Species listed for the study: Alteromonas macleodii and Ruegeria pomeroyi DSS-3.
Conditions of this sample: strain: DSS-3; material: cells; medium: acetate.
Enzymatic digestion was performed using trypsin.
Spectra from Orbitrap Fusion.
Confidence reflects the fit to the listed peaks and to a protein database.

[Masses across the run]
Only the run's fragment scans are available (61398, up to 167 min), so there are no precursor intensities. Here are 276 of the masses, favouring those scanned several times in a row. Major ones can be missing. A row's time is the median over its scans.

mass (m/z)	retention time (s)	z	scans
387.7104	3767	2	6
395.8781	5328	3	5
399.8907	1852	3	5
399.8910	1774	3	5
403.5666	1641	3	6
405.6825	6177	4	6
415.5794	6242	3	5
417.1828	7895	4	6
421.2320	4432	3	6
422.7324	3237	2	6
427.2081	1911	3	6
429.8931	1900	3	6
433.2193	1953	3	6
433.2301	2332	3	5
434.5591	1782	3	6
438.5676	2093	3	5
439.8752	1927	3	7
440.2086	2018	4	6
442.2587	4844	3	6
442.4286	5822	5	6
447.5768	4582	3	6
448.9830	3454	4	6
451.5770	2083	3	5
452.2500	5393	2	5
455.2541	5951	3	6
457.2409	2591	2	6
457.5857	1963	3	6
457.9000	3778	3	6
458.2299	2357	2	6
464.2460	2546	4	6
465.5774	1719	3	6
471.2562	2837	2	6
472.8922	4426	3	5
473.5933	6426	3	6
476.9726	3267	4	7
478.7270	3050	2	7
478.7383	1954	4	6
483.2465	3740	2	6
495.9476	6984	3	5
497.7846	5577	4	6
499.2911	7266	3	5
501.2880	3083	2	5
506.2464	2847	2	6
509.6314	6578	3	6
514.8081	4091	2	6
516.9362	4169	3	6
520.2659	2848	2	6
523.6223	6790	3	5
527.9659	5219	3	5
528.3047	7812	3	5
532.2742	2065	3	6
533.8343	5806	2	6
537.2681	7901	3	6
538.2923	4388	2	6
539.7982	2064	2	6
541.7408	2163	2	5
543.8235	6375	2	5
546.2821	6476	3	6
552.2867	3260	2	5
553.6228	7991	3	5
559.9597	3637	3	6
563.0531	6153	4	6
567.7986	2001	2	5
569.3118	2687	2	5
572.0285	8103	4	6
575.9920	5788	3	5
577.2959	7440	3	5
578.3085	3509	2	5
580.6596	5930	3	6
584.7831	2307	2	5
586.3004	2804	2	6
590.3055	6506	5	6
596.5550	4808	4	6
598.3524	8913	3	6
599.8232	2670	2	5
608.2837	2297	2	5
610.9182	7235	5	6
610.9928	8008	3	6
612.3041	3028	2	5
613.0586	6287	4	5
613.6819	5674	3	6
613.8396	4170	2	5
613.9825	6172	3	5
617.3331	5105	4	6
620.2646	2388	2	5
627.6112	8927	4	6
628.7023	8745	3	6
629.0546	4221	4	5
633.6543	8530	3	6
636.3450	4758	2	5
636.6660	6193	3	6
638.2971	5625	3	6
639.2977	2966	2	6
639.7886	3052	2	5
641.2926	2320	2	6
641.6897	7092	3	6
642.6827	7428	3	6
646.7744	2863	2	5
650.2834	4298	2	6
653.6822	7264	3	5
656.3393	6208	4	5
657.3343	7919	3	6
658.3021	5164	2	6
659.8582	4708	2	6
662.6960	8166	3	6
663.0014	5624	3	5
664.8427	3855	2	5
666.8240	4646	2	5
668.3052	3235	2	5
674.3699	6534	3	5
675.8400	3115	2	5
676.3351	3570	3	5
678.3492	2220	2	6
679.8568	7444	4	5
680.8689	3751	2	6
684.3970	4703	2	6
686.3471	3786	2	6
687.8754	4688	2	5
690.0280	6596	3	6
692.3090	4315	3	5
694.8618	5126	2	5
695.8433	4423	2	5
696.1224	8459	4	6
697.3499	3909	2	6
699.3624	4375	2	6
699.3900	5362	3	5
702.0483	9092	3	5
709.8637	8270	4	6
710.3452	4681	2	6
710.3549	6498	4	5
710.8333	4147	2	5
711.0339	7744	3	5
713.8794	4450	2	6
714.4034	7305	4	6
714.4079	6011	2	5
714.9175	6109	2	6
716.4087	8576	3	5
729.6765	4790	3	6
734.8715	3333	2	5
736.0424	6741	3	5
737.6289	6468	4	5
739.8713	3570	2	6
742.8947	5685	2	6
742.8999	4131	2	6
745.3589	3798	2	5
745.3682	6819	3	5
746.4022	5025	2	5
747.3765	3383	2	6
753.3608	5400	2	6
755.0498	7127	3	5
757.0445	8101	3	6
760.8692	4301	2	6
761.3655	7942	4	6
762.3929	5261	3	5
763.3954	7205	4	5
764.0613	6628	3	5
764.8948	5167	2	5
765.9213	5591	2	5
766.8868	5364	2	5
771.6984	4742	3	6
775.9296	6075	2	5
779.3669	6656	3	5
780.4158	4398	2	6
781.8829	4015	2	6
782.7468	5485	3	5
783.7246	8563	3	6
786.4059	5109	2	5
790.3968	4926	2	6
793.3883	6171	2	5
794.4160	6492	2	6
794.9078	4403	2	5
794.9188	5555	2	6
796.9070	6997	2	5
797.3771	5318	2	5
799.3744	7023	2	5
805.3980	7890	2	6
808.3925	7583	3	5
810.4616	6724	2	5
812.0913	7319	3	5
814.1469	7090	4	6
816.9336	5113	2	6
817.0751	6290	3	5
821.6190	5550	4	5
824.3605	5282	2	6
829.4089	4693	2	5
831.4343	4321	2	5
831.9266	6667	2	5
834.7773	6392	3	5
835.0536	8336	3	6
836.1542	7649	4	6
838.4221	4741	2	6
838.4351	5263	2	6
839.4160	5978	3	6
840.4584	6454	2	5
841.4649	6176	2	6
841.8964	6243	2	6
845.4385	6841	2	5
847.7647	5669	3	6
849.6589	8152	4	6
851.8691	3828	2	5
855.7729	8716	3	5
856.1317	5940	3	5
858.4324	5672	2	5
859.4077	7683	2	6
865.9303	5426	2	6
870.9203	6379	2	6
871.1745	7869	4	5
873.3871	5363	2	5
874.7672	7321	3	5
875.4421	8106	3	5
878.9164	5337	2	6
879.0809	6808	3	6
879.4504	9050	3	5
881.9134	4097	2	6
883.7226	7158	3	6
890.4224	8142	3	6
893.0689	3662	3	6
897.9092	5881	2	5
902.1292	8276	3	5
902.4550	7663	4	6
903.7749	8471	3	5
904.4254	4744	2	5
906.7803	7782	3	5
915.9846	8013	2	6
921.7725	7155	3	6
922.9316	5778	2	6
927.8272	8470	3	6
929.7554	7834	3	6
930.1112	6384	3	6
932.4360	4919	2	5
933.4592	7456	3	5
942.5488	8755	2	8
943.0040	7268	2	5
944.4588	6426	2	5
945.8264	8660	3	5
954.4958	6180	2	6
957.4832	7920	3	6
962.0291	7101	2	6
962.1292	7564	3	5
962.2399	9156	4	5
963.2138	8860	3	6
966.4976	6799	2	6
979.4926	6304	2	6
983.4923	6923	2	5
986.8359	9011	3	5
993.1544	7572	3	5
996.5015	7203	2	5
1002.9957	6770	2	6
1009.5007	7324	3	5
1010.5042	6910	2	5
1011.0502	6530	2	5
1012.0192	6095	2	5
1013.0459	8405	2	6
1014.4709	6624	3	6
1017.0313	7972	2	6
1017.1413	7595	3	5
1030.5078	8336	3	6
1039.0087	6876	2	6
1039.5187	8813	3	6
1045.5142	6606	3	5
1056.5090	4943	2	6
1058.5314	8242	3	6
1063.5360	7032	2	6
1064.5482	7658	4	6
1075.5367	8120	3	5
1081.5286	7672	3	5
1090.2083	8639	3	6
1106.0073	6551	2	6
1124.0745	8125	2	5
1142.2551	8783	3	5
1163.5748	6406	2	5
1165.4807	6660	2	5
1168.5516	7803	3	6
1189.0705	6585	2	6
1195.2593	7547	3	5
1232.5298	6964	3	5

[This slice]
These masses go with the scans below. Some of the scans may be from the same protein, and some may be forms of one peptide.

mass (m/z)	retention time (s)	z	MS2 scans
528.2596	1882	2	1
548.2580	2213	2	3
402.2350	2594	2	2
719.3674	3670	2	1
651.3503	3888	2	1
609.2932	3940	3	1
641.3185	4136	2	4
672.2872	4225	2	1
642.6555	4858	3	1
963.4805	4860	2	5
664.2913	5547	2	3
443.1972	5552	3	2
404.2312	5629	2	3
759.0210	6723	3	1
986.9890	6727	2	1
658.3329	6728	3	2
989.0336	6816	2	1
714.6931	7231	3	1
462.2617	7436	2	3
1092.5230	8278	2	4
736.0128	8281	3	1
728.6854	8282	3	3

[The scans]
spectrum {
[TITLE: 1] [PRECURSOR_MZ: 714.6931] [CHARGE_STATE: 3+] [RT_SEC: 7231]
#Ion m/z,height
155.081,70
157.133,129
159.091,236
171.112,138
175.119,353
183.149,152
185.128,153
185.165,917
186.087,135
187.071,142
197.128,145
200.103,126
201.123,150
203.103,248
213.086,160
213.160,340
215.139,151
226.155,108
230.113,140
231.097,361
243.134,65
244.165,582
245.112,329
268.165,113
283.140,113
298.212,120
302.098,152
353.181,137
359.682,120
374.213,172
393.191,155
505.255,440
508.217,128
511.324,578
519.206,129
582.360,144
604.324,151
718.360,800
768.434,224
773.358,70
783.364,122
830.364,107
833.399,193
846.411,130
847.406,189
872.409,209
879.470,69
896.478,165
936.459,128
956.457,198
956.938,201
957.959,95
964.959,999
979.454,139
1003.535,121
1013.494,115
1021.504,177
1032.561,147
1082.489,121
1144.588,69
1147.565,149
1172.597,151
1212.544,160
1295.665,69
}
First choice: VLGQFIRDMSFENVMAQR selected as M+1
Confidence: 99%
Competing matches: none close
Marked peaks: 175.12 is y1, 374.21 is y3, 505.26 is y4, 604.32 is y5, 718.36 is y6, 359.68 is y6++, 847.41 is y7, 1212.54 is y10, 872.41 is y14++, 936.46 is y15++, 964.96 is y16++, 1021.50 is y17++, 213.16 is b2, 956.46 is y16-NH3++, 185.17 is a2, 171.11 is internal LG, 186.09 is internal GQ, 200.10 is internal AQ

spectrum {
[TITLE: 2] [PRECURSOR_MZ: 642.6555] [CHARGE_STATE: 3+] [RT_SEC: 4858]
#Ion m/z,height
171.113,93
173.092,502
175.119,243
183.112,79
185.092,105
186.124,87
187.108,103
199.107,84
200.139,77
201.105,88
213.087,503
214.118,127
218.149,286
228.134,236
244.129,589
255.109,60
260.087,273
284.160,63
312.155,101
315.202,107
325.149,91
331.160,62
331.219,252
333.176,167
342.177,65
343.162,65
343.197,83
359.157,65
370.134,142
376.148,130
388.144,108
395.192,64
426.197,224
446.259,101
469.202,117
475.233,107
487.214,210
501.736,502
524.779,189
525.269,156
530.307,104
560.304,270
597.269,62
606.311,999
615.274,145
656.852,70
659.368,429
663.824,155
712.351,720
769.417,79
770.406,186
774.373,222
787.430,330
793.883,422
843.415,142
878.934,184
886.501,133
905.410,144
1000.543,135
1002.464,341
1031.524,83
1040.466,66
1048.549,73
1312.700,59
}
First choice: GASGDVQPDVNVQVNLDAK
Confidence: 99%
Competing matches: none close
Marked peaks: 218.15 is y2, 333.18 is y3, 446.26 is y4, 560.30 is y5, 659.37 is y6, 787.43 is y7, 886.50 is y8, 1000.54 is y9, 388.14 is b5, 487.21 is b6, 615.27 is b7, 1040.47 is b11, 200.14 is y2-H2O, 769.42 is y7-H2O, 770.41 is y7-NH3, 255.11 is b4-H2O, 370.13 is b5-H2O, 469.20 is b6-H2O, 597.27 is b7-H2O, 260.09 is internal SGD, 312.16 is internal PDV, 342.18 is internal NVQ, 343.16 is internal DVQ, 359.16 is internal SGDV, 426.20 is internal PDVN, 525.27 is internal PDVNV

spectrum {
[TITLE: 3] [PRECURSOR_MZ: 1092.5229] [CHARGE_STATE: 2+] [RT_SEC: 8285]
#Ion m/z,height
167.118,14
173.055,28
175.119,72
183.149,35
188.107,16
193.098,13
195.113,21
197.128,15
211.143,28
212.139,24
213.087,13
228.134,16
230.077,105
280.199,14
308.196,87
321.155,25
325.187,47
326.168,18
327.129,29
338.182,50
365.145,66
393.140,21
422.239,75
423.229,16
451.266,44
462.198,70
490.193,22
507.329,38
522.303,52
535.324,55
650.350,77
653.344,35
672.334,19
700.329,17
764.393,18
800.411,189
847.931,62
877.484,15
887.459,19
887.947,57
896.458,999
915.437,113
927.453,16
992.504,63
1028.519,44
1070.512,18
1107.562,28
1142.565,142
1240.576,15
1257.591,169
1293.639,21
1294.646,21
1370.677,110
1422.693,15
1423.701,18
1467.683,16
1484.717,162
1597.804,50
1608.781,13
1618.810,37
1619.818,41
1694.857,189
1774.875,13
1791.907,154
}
First choice: DGGYPPLNLDNIDFMALYR
Confidence: 99%
Competing matches: none close
Marked peaks: 175.12 is y1, 338.18 is y2, 451.27 is y3, 522.30 is y4, 653.34 is y5, 800.41 is y6, 915.44 is y7, 1028.52 is y8, 1142.57 is y9, 1257.59 is y10, 1370.68 is y11, 1484.72 is y12, 1597.80 is y13, 1694.86 is y14, 847.93 is y14++, 1791.91 is y15, 896.46 is y15++, 173.06 is b2, 230.08 is b3, 393.14 is b4, 490.19 is b5, 700.33 is b7, 927.45 is b9, 321.16 is y2-NH3, 1240.58 is y10-NH3, 1467.68 is y12-NH3, 1774.88 is y15-NH3, 887.46 is y15-H2O++, 887.95 is y15-NH3++, 365.15 is a4, 462.20 is a5, 672.33 is a7, 167.12 is internal PP-CO, 183.15 is internal PL-CO, 195.11 is internal PP, 211.14 is internal PL, 228.13 is internal LN, 308.20 is internal PPL, 325.19 is internal PLN, 422.24 is internal PPLN, 535.32 is internal PPLNL, 650.35 is internal PPLNLD

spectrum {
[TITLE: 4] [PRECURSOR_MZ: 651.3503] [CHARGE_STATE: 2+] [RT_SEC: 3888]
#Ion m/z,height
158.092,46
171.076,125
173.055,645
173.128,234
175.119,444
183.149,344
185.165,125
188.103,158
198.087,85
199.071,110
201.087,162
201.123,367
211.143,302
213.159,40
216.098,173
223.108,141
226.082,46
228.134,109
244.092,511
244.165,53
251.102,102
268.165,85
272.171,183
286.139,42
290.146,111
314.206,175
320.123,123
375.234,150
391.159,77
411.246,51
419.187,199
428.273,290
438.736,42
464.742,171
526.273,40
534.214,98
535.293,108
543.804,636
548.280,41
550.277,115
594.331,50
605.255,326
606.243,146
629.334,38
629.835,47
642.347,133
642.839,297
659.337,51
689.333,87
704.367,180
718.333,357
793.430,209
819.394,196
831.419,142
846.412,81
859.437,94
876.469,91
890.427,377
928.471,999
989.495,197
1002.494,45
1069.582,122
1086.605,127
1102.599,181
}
First choice: NTPLGLYDRPR
Confidence: 99%
Competing matches: none close
Marked peaks: 175.12 is y1, 272.17 is y2, 428.27 is y3, 876.47 is y7, 438.74 is y7++, 1086.61 is y9, 543.80 is y9++, 594.33 is y10++, 216.10 is b2, 158.09 is y1-NH3, 411.25 is y3-NH3, 526.27 is y4-NH3, 689.33 is y5-NH3, 859.44 is y7-NH3, 1069.58 is y9-NH3, 535.29 is y9-NH3++, 198.09 is b2-H2O, 199.07 is b2-NH3, 188.10 is a2, 642.35 is precursor-H2O++, 642.84 is precursor-NH3++, 268.17 is internal PLG, 548.28 is internal LYDR, 659.34 is internal PLGLYD
Likely co-fragmented peptide: DGAEPLIADEDR, charge 2, m/z 650.80; its peaks: 173.06 is b2, 244.09 is b3, 290.15 is y2, 419.19 is y3, 534.21 is y4, 605.26 is y5, 718.33 is y6, 831.42 is y7, 928.47 is y8

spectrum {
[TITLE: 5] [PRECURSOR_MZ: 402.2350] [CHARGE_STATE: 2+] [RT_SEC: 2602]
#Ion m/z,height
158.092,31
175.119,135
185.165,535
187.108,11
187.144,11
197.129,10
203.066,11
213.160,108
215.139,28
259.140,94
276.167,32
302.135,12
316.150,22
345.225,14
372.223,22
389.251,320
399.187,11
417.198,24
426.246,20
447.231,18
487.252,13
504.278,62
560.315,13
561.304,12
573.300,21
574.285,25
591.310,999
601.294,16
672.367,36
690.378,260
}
First choice: IVSDITR
Confidence: 98%
Competing matches: none close
Marked peaks: 175.12 is y1, 276.17 is y2, 389.25 is y3, 504.28 is y4, 591.31 is y5, 690.38 is y6, 213.16 is b2, 158.09 is y1-NH3, 259.14 is y2-NH3, 372.22 is y3-NH3, 487.25 is y4-NH3, 573.30 is y5-H2O, 574.29 is y5-NH3, 672.37 is y6-H2O, 185.17 is a2, 187.11 is internal VS, 187.14 is internal IT-CO, 197.13 is internal IT-H2O, 203.07 is internal SD, 215.14 is internal IT, 302.14 is internal VSD, 316.15 is internal SDI, 417.20 is internal SDIT

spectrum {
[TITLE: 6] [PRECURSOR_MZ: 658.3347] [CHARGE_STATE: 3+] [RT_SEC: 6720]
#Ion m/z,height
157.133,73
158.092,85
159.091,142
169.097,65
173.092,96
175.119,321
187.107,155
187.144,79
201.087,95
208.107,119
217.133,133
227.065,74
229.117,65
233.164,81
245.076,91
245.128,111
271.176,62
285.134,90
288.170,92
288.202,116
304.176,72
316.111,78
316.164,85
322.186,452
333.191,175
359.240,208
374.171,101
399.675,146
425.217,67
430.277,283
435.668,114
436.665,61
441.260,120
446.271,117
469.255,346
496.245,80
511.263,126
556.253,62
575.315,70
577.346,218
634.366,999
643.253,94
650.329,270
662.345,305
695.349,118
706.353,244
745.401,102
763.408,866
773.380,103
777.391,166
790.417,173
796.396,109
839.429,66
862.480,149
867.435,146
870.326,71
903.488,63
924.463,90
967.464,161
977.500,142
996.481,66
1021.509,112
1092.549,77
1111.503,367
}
First choice: ALHFPETAEDVEGFAALR
Confidence: 90%
Competing matches: none close
Marked peaks: 175.12 is y1, 288.20 is y2, 359.24 is y3, 430.28 is y4, 577.35 is y5, 634.37 is y6, 763.41 is y7, 862.48 is y8, 977.50 is y9, 322.19 is b3, 469.26 is b4, 695.35 is b6, 796.40 is b7, 867.44 is b8, 996.48 is b9, 1111.50 is b10, 556.25 is b10++, 158.09 is y1-NH3, 271.18 is y2-NH3, 745.40 is y7-H2O, 304.18 is b3-H2O, 425.22 is b8-H2O++, 157.13 is a2, 441.26 is a4, 173.09 is internal TA, 201.09 is internal AE, 217.13 is internal FP-CO, 227.07 is internal ED-H2O, 229.12 is internal VE, 245.08 is internal ED, 245.13 is internal FP, 285.13 is internal HF, 316.11 is internal AED, 374.17 is internal FPE, 643.25 is internal PETAED

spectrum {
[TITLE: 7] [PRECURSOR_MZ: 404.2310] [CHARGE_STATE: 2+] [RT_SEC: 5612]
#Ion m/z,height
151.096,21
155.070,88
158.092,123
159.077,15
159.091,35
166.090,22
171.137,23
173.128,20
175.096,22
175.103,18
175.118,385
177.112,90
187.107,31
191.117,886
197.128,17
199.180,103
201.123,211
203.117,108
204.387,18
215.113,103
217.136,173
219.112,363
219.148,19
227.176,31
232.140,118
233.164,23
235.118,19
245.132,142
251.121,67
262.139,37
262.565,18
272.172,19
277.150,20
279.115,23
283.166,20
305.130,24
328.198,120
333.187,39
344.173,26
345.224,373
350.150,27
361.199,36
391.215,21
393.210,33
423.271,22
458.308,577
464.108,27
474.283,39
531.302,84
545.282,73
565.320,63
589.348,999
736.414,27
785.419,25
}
First choice: AFMLLGR
Confidence: 99%
Competing matches: none close
Marked peaks: 175.12 is y1, 232.14 is y2, 345.22 is y3, 458.31 is y4, 589.35 is y5, 736.41 is y6, 219.11 is b2, 350.15 is b3, 158.09 is y1-NH3, 215.11 is y2-NH3, 328.20 is y3-NH3, 191.12 is a2, 199.18 is internal LL-CO, 217.14 is internal ML-CO, 227.18 is internal LL, 245.13 is internal ML, 251.12 is internal FM-CO, 279.12 is internal FM

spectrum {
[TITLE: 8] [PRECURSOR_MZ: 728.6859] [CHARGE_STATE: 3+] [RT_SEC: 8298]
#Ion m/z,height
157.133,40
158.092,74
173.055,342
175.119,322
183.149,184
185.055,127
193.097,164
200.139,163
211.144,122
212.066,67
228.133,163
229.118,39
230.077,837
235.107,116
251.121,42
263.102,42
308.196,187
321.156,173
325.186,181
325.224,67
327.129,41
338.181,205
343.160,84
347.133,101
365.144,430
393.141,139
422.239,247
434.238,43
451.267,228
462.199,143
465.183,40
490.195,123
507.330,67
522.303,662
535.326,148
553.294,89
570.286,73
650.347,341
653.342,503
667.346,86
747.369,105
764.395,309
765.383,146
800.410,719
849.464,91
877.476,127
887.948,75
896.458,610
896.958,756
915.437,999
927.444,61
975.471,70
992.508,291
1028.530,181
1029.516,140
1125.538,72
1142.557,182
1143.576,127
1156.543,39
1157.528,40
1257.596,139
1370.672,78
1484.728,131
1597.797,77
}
The same neutral mass as scan 3, in a different charge state and at about the same time. The peaks in common include scan 3's y7, y8, y9, y10, y11, y12, y13 and y15++.
First choice: DGGYPPLNLDNIDFMALYR
Confidence: 99%
Competing matches: none close
Marked peaks: 175.12 is y1, 338.18 is y2, 451.27 is y3, 522.30 is y4, 653.34 is y5, 800.41 is y6, 915.44 is y7, 1028.53 is y8, 1142.56 is y9, 1257.60 is y10, 1370.67 is y11, 1484.73 is y12, 1597.80 is y13, 896.46 is y15++, 173.06 is b2, 230.08 is b3, 393.14 is b4, 490.20 is b5, 927.44 is b9, 1156.54 is b11, 158.09 is y1-NH3, 321.16 is y2-NH3, 434.24 is y3-NH3, 1125.54 is y9-NH3, 887.95 is y15-NH3++, 212.07 is b3-H2O, 365.14 is a4, 462.20 is a5, 183.15 is internal PL-CO, 200.14 is internal LN-CO, 211.14 is internal PL, 228.13 is internal LN, 229.12 is internal LD, 235.11 is internal DF-CO, 263.10 is internal DF, 308.20 is internal PPL, 325.19 is internal PLN, 343.16 is internal NLD, 422.24 is internal PPLN, 465.18 is internal DFMA, 535.33 is internal PPLNL, 553.29 is internal PLNLD, 650.35 is internal PPLNLD, 896.96 is y15++ iso1

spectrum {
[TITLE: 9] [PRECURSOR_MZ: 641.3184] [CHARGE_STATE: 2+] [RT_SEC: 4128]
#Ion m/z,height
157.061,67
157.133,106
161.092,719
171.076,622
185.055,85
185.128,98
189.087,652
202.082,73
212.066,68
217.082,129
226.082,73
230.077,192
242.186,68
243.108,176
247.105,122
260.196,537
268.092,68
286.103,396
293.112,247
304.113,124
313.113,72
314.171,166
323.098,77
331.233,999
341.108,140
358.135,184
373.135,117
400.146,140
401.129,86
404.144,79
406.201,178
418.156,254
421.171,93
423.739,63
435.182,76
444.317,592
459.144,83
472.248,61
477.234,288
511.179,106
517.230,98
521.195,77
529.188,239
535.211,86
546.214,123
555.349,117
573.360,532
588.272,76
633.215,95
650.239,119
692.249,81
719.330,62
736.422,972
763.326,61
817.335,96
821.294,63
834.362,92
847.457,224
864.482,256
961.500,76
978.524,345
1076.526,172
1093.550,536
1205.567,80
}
First choice: STDNQYEIAIK
Confidence: 99%
Competing matches: none close
Marked peaks: 260.20 is y2, 331.23 is y3, 444.32 is y4, 573.36 is y5, 736.42 is y6, 864.48 is y7, 978.52 is y8, 1093.55 is y9, 189.09 is b2, 304.11 is b3, 418.16 is b4, 546.21 is b5, 242.19 is y2-H2O, 555.35 is y5-H2O, 847.46 is y7-NH3, 423.74 is y7-H2O++, 961.50 is y8-NH3, 1076.53 is y9-NH3, 171.08 is b2-H2O, 286.10 is b3-H2O, 400.15 is b4-H2O, 401.13 is b4-NH3, 529.19 is b5-NH3, 692.25 is b6-NH3, 821.29 is b7-NH3, 161.09 is a2, 157.13 is internal IA-CO, 185.13 is internal IA, 202.08 is internal DN-CO, 217.08 is internal TD, 230.08 is internal DN, 243.11 is internal NQ, 293.11 is internal YE, 314.17 is internal EIA, 358.14 is internal DNQ, 421.17 is internal QYE, 477.23 is internal YEIA, 521.20 is internal DNQY, 535.21 is internal NQYE

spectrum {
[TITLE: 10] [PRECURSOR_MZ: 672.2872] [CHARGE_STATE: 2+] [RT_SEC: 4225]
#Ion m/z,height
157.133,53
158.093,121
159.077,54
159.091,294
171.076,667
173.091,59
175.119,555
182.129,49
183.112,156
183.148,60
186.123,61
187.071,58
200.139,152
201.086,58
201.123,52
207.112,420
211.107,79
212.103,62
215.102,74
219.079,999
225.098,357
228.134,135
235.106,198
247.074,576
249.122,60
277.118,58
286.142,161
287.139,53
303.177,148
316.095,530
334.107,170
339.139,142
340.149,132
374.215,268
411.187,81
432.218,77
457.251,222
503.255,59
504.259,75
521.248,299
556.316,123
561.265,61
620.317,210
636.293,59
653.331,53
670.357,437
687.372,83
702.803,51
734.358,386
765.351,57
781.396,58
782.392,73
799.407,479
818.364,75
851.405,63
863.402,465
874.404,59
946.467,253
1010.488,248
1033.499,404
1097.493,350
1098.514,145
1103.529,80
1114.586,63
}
First choice: DMSFENVM[Oxidation]AQR
Confidence: 99%
Competing matches: none close
Marked peaks: 175.12 is y1, 303.18 is y2, 374.22 is y3, 521.25 is y4, 620.32 is y5, 734.36 is y6, 863.40 is y7, 1097.49 is y9, 247.07 is b2, 334.11 is b3, 158.09 is y1-NH3, 457.25 is y4-CH4SO, 556.32 is y5-CH4SO, 670.36 is y6-CH4SO, 799.41 is y7-CH4SO, 946.47 is y8-CH4SO, 1033.50 is y9-CH4SO, 316.10 is b3-H2O, 219.08 is a2, 207.11 is internal SF-CO, 235.11 is internal SF, 249.12 is internal FE-CO, 277.12 is internal FE

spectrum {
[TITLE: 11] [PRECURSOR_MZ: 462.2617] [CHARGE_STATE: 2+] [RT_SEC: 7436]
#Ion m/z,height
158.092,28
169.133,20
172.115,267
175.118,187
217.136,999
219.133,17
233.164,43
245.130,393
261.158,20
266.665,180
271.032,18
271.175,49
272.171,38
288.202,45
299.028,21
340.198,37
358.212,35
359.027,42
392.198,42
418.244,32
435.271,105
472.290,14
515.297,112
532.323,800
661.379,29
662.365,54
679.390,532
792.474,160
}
First choice: MLFPFLR
Confidence: 99%
Competing matches: none close
Marked peaks: 175.12 is y1, 288.20 is y2, 435.27 is y3, 532.32 is y4, 266.67 is y4++, 679.39 is y5, 340.20 is y5++, 792.47 is y6, 245.13 is b2, 392.20 is b3, 158.09 is y1-NH3, 271.18 is y2-NH3, 418.24 is y3-NH3, 515.30 is y4-NH3, 662.37 is y5-NH3, 217.14 is a2, 233.16 is internal LF-CO, 261.16 is internal LF, 358.21 is internal LFP

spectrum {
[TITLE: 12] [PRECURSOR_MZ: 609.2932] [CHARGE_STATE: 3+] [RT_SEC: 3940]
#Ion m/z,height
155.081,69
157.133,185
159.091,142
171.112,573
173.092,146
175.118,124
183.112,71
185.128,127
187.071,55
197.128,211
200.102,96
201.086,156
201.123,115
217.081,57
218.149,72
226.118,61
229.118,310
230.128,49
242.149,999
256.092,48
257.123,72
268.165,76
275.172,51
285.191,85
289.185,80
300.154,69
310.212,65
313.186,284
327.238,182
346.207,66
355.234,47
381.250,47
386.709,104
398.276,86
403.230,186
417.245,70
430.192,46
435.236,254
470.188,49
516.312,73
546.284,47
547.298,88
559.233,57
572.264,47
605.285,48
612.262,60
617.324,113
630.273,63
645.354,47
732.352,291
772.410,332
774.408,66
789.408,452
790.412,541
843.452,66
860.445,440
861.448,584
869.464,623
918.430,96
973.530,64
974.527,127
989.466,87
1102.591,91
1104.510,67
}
First choice: AETDAAAAQQPPQIQMR
Confidence: 85%
Competing matches: another sequence or form, 15%
Marked peaks: 175.12 is y1, 547.30 is y4, 772.41 is y6, 386.71 is y6++, 869.46 is y7, 435.24 is y7++, 201.09 is b2, 559.23 is b6, 630.27 is b7, 470.19 is b5-H2O, 612.26 is b7-H2O, 173.09 is a2

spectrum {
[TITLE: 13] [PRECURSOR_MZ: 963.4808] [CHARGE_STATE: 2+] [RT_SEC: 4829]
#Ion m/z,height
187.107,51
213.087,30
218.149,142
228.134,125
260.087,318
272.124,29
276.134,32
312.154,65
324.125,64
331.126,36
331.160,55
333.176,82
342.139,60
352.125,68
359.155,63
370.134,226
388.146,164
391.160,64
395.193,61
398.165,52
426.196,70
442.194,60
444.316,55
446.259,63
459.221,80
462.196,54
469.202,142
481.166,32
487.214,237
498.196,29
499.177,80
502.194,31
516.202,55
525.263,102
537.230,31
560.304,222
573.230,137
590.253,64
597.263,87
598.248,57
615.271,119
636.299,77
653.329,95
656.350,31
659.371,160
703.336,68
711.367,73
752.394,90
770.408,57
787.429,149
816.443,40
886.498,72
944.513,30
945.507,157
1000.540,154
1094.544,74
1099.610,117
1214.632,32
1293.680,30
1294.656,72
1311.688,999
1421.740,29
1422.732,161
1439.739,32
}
The same neutral mass as scan 2, at another charge and at about the same time. Shared peaks include that scan's y2, y3, y4, y5, y6, y7, y8 and y9.
First choice: GASGDVQPDVNVQVNLDAK
Confidence: 99%
Competing matches: none close
Marked peaks: 218.15 is y2, 333.18 is y3, 446.26 is y4, 560.30 is y5, 659.37 is y6, 787.43 is y7, 886.50 is y8, 1000.54 is y9, 1099.61 is y10, 1214.63 is y11, 1311.69 is y12, 656.35 is y12++, 1439.74 is y13, 388.15 is b5, 487.21 is b6, 615.27 is b7, 770.41 is y7-NH3, 1293.68 is y12-H2O, 1294.66 is y12-NH3, 1421.74 is y13-H2O, 1422.73 is y13-NH3, 711.37 is y13-H2O++, 370.13 is b5-H2O, 469.20 is b6-H2O, 597.26 is b7-H2O, 598.25 is b7-NH3, 459.22 is a6, 213.09 is internal PD, 228.13 is internal VQ, 260.09 is internal SGD, 272.12 is internal GDV, 312.15 is internal PDV, 331.13 is internal ASGD, 359.16 is internal SGDV, 426.20 is internal PDVN, 525.26 is internal PDVNV

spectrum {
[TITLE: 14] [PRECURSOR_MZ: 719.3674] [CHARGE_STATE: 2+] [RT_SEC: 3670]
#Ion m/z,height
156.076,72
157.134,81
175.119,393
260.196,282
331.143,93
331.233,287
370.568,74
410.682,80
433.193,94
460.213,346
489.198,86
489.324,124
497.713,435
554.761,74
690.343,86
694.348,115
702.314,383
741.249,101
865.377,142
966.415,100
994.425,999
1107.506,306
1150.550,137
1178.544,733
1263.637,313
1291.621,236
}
Compared with scan 9, the neutral mass is about 156.10 Da heavier. Shared peaks include scan 9's y2 and y3. Moved by the same mass: scan 9's b3 to 460.21 (b4 here), b5 to 702.31 (b6 here).
First choice: RSTDNQYEIAIK
Confidence: 99%
Competing matches: none close
Marked peaks: 260.20 is y2, 331.23 is y3, 460.21 is b4, 702.31 is b6, 865.38 is b7, 433.19 is b7++, 994.43 is b8, 497.71 is b8++, 1107.51 is b9, 1178.54 is b10, 1291.62 is b11, 489.20 is b8-NH3++, 1150.55 is a10, 1263.64 is a11

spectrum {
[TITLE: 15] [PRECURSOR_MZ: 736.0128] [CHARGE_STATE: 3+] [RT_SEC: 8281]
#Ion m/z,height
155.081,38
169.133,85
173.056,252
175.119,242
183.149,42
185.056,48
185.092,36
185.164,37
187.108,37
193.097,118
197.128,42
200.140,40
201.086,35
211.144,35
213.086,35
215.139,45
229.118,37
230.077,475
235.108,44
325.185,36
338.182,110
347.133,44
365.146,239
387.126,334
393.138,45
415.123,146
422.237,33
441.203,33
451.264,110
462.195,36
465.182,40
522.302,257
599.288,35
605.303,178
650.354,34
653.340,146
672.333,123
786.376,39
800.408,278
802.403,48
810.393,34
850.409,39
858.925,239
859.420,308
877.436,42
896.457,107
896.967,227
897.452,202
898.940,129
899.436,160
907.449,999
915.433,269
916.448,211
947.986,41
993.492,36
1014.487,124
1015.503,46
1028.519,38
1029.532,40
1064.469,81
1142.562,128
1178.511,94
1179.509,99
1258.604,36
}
Compared with scan 8, this peptide measures about 21.98 Da heavier. The peaks in common include scan 8's y2, y3, y4, y5, y6, y7, y8 and y9. Moved by the same mass, divided by the ion's charge: that scan's b11 to 1178.51, y15++ to 907.45.
First choice: DGGYPPLNLDNIDFMALYR with a sodium ion in place of a proton (+21.982 Da); the site is not settled
Confidence: 90%
Competing matches: none close
Marked peaks: 175.12 is y1, 338.18 is y2, 451.26 is y3, 522.30 is y4, 653.34 is y5, 800.41 is y6, 915.43 is y7, 1028.52 is y8, 1142.56 is y9, 810.39 is y13++, 858.93 is y14++, 907.45 is y15++, 173.06 is b2, 230.08 is b3, 393.14 is b4, 1064.47 is b10, 1178.51 is b11, 850.41 is y14-NH3++, 898.94 is y15-NH3++, 365.15 is a4, 183.15 is internal PL-CO, 211.14 is internal PL, 229.12 is internal ID, 325.19 is internal PLN, 422.24 is internal PPLN, 465.18 is internal DFMA, 672.33 is internal PPLNLD[Cation:Na], 859.42 is y14++ iso1, 899.44 is y15-NH3++ iso1, 1179.51 is b11 iso1

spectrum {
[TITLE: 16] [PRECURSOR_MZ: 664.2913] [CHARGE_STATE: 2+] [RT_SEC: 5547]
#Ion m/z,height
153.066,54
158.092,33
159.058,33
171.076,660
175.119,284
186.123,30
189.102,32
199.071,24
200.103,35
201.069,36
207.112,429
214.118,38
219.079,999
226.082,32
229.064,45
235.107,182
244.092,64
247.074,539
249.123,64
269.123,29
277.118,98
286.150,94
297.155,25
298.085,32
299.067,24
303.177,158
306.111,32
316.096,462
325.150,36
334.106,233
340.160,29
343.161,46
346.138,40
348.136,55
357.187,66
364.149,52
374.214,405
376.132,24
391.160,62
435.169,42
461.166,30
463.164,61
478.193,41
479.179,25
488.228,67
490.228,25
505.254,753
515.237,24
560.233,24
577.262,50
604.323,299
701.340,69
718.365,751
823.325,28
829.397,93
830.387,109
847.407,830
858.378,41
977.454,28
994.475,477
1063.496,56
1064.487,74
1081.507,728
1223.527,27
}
Relative to scan 10, this peptide measures about 15.99 Da lighter. The peaks in common include scan 10's b2, b3, y1, y2 and y3. Moved by the same mass: that scan's y4 to 505.25, y5 to 604.32, y6 to 718.37, y7 to 847.41, y9 to 1081.51.
First choice: DMSFENVMAQR
Confidence: 99%
Competing matches: none close
Marked peaks: 175.12 is y1, 303.18 is y2, 374.21 is y3, 505.25 is y4, 604.32 is y5, 718.37 is y6, 847.41 is y7, 994.48 is y8, 1081.51 is y9, 247.07 is b2, 334.11 is b3, 823.33 is b7, 158.09 is y1-NH3, 286.15 is y2-NH3, 357.19 is y3-NH3, 488.23 is y4-NH3, 701.34 is y6-NH3, 829.40 is y7-H2O, 830.39 is y7-NH3, 977.45 is y8-NH3, 1063.50 is y9-H2O, 1064.49 is y9-NH3, 229.06 is b2-H2O, 316.10 is b3-H2O, 463.16 is b4-H2O, 219.08 is a2, 306.11 is a3, 186.12 is internal NV-CO, 200.10 is internal AQ, 207.11 is internal SF-CO, 214.12 is internal NV, 226.08 is internal EN-H2O, 235.11 is internal SF, 244.09 is internal EN, 249.12 is internal FE-CO, 277.12 is internal FE, 325.15 is internal ENV-H2O, 343.16 is internal ENV, 346.14 is internal SFE-H2O, 364.15 is internal SFE, 391.16 is internal FEN, 478.19 is internal SFEN, 490.23 is internal FENV

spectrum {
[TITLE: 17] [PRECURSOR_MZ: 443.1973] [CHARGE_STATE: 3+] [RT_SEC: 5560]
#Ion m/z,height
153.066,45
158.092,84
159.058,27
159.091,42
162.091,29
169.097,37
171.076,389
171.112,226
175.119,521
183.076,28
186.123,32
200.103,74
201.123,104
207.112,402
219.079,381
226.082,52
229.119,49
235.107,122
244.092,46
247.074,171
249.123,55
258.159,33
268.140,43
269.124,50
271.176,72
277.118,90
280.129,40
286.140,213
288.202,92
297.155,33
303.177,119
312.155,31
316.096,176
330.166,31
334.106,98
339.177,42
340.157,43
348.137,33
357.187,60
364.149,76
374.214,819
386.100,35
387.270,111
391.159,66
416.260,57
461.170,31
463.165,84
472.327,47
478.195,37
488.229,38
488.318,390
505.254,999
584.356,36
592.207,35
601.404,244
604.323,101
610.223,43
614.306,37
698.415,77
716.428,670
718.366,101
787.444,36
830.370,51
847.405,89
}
Same neutral mass as scan 16, in a different charge state and at about the same time. Shared peaks include scan 16's b3, y1, y2, y3, y4, y5, y6 and y7.
First choice: DMSFENVMAQR
Confidence: 99%
Competing matches: none close
Marked peaks: 175.12 is y1, 303.18 is y2, 374.21 is y3, 505.25 is y4, 604.32 is y5, 718.37 is y6, 847.41 is y7, 247.07 is b2, 334.11 is b3, 610.22 is b5, 158.09 is y1-NH3, 357.19 is y3-NH3, 488.23 is y4-NH3, 316.10 is b3-H2O, 463.17 is b4-H2O, 592.21 is b5-H2O, 219.08 is a2, 200.10 is internal AQ, 207.11 is internal SF-CO, 226.08 is internal EN-H2O, 235.11 is internal SF, 244.09 is internal EN, 249.12 is internal FE-CO, 277.12 is internal FE, 364.15 is internal SFE, 391.16 is internal FEN, 478.20 is internal SFEN

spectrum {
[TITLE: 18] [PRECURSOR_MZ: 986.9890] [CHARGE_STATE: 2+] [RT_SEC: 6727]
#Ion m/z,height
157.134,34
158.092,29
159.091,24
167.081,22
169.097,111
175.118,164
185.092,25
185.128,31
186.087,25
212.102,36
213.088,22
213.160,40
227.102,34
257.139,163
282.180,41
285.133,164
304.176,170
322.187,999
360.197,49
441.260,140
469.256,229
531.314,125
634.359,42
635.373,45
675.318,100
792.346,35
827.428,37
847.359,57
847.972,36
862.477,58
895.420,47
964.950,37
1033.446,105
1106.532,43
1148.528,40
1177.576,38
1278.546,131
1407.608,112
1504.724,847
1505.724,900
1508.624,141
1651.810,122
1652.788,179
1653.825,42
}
The same neutral mass as scan 6, at another charge and at about the same time. The peaks in common include scan 6's b3, b4, y1, y6 and y8.
First choice: ALHFPETAEDVEGFAALR
Confidence: 90%
Competing matches: none close
Marked peaks: 175.12 is y1, 634.36 is y6, 862.48 is y8, 1106.53 is y10, 1177.58 is y11, 1504.72 is y14, 1651.81 is y15, 185.13 is b2, 322.19 is b3, 469.26 is b4, 158.09 is y1-NH3, 304.18 is b3-H2O, 157.13 is a2, 441.26 is a4, 227.10 is internal PE, 257.14 is internal HF-CO, 285.13 is internal HF, 1505.72 is y14 iso1

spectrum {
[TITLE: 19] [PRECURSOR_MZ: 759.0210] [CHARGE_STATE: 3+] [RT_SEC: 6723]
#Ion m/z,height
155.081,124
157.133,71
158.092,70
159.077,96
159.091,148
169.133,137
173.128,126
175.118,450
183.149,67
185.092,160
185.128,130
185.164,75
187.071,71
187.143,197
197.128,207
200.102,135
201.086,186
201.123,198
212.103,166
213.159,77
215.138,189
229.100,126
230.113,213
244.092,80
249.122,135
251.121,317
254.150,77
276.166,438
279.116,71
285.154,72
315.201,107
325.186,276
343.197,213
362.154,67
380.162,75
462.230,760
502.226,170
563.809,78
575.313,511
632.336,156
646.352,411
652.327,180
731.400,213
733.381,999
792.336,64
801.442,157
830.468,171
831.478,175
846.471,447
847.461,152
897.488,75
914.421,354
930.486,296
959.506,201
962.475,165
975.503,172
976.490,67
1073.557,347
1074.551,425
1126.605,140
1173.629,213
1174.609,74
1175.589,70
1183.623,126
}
First choice: MFTTFEAQASDAEISALGETR
Confidence: 99%
Competing matches: none close
Marked peaks: 175.12 is y1, 276.17 is y2, 462.23 is y4, 575.31 is y5, 646.35 is y6, 733.38 is y7, 846.47 is y8, 975.50 is y9, 279.12 is b2, 380.16 is b3, 158.09 is y1-NH3, 362.15 is b3-H2O, 251.12 is a2
Likely co-fragmented peptide: AASLVNEVVTEINR, charge 2, m/z 757.91; its peaks: 230.11 is b3, 343.20 is b4, 632.34 is y5, 731.40 is y6, 830.47 is y7, 959.51 is y8, 1073.56 is y9

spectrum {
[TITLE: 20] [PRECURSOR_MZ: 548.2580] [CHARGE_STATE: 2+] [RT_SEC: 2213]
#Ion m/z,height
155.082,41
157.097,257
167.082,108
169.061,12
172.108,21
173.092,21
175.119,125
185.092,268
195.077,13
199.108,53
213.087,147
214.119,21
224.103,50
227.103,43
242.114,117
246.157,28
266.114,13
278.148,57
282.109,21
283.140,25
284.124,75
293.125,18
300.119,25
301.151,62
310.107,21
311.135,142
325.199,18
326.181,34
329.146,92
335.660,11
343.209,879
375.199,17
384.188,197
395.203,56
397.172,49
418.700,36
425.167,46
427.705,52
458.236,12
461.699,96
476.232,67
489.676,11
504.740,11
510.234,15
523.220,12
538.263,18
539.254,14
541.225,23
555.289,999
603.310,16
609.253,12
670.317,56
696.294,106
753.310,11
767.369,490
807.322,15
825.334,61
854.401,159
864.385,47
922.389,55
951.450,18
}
First choice: SGPSPDPDPAR
Confidence: 99%
Competing matches: none close
Marked peaks: 175.12 is y1, 246.16 is y2, 343.21 is y3, 458.24 is y4, 555.29 is y5, 278.15 is y5++, 670.32 is y6, 335.66 is y6++, 767.37 is y7, 384.19 is y7++, 854.40 is y8, 427.71 is y8++, 951.45 is y9, 476.23 is y9++, 504.74 is y10++, 242.11 is b3, 329.15 is b4, 541.23 is b6, 753.31 is b8, 325.20 is y3-H2O, 326.18 is y3-NH3, 538.26 is y5-NH3, 418.70 is y8-H2O++, 224.10 is b3-H2O, 311.14 is b4-H2O, 523.22 is b6-H2O, 214.12 is a3, 301.15 is a4, 539.25 is precursor-H2O++, 155.08 is internal GP, 157.10 is internal PS-CO, 167.08 is internal PS-H2O, 185.09 is internal PS, 213.09 is internal PD, 282.11 is internal SPD-H2O, 284.12 is internal DPA, 300.12 is internal SPD, 397.17 is internal PSPD, 425.17 is internal PDPD, 609.25 is internal PSPDPD
Likely co-fragmented peptide: ATPEGEDGYR, charge 2, m/z 547.74; its peaks: 173.09 is b2, 395.20 is y3, 510.23 is y4, 696.29 is y6, 825.33 is y7, 922.39 is y8

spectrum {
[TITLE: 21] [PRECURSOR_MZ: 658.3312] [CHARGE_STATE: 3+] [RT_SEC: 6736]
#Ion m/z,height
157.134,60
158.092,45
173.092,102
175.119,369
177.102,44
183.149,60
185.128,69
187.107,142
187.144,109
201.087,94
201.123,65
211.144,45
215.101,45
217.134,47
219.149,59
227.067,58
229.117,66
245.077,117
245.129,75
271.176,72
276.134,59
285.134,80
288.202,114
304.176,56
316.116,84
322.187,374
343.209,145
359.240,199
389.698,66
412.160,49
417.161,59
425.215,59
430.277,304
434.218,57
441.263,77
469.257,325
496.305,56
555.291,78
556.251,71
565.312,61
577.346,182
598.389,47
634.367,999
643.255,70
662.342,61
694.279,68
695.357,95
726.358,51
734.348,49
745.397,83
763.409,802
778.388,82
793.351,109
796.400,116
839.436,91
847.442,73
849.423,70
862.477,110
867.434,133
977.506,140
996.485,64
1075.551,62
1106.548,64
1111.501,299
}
The same neutral mass as scan 18, at another charge and at about the same time. The peaks in common include that scan's b2, b3, b4, y1, y6, y8 and y10.
First choice: ALHFPETAEDVEGFAALR
Confidence: 99%
Competing matches: none close
Marked peaks: 175.12 is y1, 288.20 is y2, 359.24 is y3, 430.28 is y4, 577.35 is y5, 634.37 is y6, 763.41 is y7, 862.48 is y8, 977.51 is y9, 1106.55 is y10, 185.13 is b2, 322.19 is b3, 469.26 is b4, 695.36 is b6, 796.40 is b7, 867.43 is b8, 434.22 is b8++, 996.49 is b9, 1111.50 is b10, 556.25 is b10++, 158.09 is y1-NH3, 271.18 is y2-NH3, 745.40 is y7-H2O, 304.18 is b3-H2O, 778.39 is b7-H2O, 389.70 is b7-H2O++, 849.42 is b8-H2O, 425.22 is b8-H2O++, 157.13 is a2, 441.26 is a4, 839.44 is a8, 173.09 is internal TA, 187.11 is internal DV-CO, 201.09 is internal AE, 201.12 is internal VE-CO, 215.10 is internal DV, 217.13 is internal FP-CO, 227.07 is internal ED-H2O, 229.12 is internal VE, 245.08 is internal ED, 245.13 is internal FP, 276.13 is internal GFA, 285.13 is internal HF, 316.12 is internal AED, 417.16 is internal TAED, 643.26 is internal PETAED

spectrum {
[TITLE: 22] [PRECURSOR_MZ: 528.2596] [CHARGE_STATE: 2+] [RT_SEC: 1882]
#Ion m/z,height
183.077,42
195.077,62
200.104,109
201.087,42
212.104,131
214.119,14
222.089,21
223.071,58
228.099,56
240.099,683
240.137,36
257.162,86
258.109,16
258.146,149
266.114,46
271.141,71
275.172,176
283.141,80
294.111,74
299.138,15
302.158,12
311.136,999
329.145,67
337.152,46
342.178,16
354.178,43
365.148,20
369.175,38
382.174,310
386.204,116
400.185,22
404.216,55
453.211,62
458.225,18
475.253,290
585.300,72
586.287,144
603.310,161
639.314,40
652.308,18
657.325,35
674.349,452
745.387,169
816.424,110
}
First choice: [Gln->pyro-Glu]-QQAAAQAEQK
Confidence: 99%
Competing matches: none close
Marked peaks: 275.17 is y2, 404.22 is y3, 475.25 is y4, 603.31 is y5, 302.16 is y5++, 674.35 is y6, 745.39 is y7, 816.42 is y8, 240.10 is b2, 311.14 is b3, 382.17 is b4, 453.21 is b5, 652.31 is b7, 257.16 is y2-H2O, 258.15 is y2-NH3, 386.20 is y3-H2O, 458.23 is y4-NH3, 585.30 is y5-H2O, 586.29 is y5-NH3, 657.33 is y6-NH3, 222.09 is b2-H2O, 223.07 is b2-NH3, 294.11 is b3-NH3, 365.15 is b4-NH3, 212.10 is a2, 283.14 is a3, 354.18 is a4, 183.08 is internal AE-H2O, 200.10 is internal QA, 201.09 is internal AE, 214.12 is internal AAA, 258.11 is internal EQ, 271.14 is internal QAA, 329.15 is internal QAE, 342.18 is internal QAAA, 400.19 is internal AQAE

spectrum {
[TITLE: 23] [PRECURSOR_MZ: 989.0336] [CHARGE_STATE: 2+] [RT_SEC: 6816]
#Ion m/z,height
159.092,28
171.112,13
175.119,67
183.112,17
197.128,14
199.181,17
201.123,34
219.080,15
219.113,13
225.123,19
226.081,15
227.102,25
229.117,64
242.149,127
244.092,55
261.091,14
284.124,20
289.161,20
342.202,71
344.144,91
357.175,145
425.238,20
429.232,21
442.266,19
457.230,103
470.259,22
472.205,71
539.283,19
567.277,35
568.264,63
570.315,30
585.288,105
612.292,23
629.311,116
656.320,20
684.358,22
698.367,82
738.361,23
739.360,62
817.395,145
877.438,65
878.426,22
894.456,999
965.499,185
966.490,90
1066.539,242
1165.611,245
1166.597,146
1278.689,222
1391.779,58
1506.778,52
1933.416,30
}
First choice: unidentified

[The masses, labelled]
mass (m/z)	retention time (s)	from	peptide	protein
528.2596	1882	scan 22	[Gln->pyro-Glu]-QQAAAQAEQK	secB
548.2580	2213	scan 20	SGPSPDPDPAR	Uncharacterized protein (Q5LXA5)
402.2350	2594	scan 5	IVSDITR	secB
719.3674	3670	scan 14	RSTDNQYEIAIK	secB
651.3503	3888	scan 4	NTPLGLYDRPR	Uncharacterized protein (Q5LXA5)
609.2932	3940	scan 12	AETDAAAAQQPPQIQMR	secB
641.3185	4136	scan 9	STDNQYEIAIK	secB
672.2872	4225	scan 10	DMSFENVM[Oxidation]AQR	secB
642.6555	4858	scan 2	GASGDVQPDVNVQVNLDAK	secB
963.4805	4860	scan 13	GASGDVQPDVNVQVNLDAK	secB
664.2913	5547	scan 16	DMSFENVMAQR	secB
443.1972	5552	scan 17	DMSFENVMAQR	secB
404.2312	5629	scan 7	AFMLLGR	Uncharacterized protein (Q5LXA5)
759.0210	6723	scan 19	MFTTFEAQASDAEISALGETR	Uncharacterized protein (Q5LXA5)
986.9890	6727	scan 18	ALHFPETAEDVEGFAALR	Uncharacterized protein (Q5LXA5)
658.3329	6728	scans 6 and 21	ALHFPETAEDVEGFAALR	Uncharacterized protein (Q5LXA5)
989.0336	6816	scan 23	not assigned	-
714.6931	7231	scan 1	VLGQFIRDMSFENVMAQR selected as M+1	secB
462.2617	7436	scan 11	MLFPFLR	secB
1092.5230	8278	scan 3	DGGYPPLNLDNIDFMALYR	secB
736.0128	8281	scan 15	DGGYPPLNLDNIDFMALYR and a sodium ion in place of a proton (+21.982 Da), position not fixed by the fragments	secB
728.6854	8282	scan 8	DGGYPPLNLDNIDFMALYR	secB

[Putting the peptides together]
- Scans 1, 2, 3, 5, 8, 9, 10, 11, 12, 13, 14, 15, 16, 17 and 22: 10 peptides of Protein-export protein SecB (secB, Q5LLN4). These scans cover residues 2-55, 57-68, 114-120, 122-147 and 153-162 of its 165 residues.
- Scans 4, 6, 7, 18, 19, 20 and 21: 5 peptides of Uncharacterized protein (SPO0311, Q5LXA5). These scans cover residues 2-23, 189-206, 299-319 and 323-329 of its 335 residues.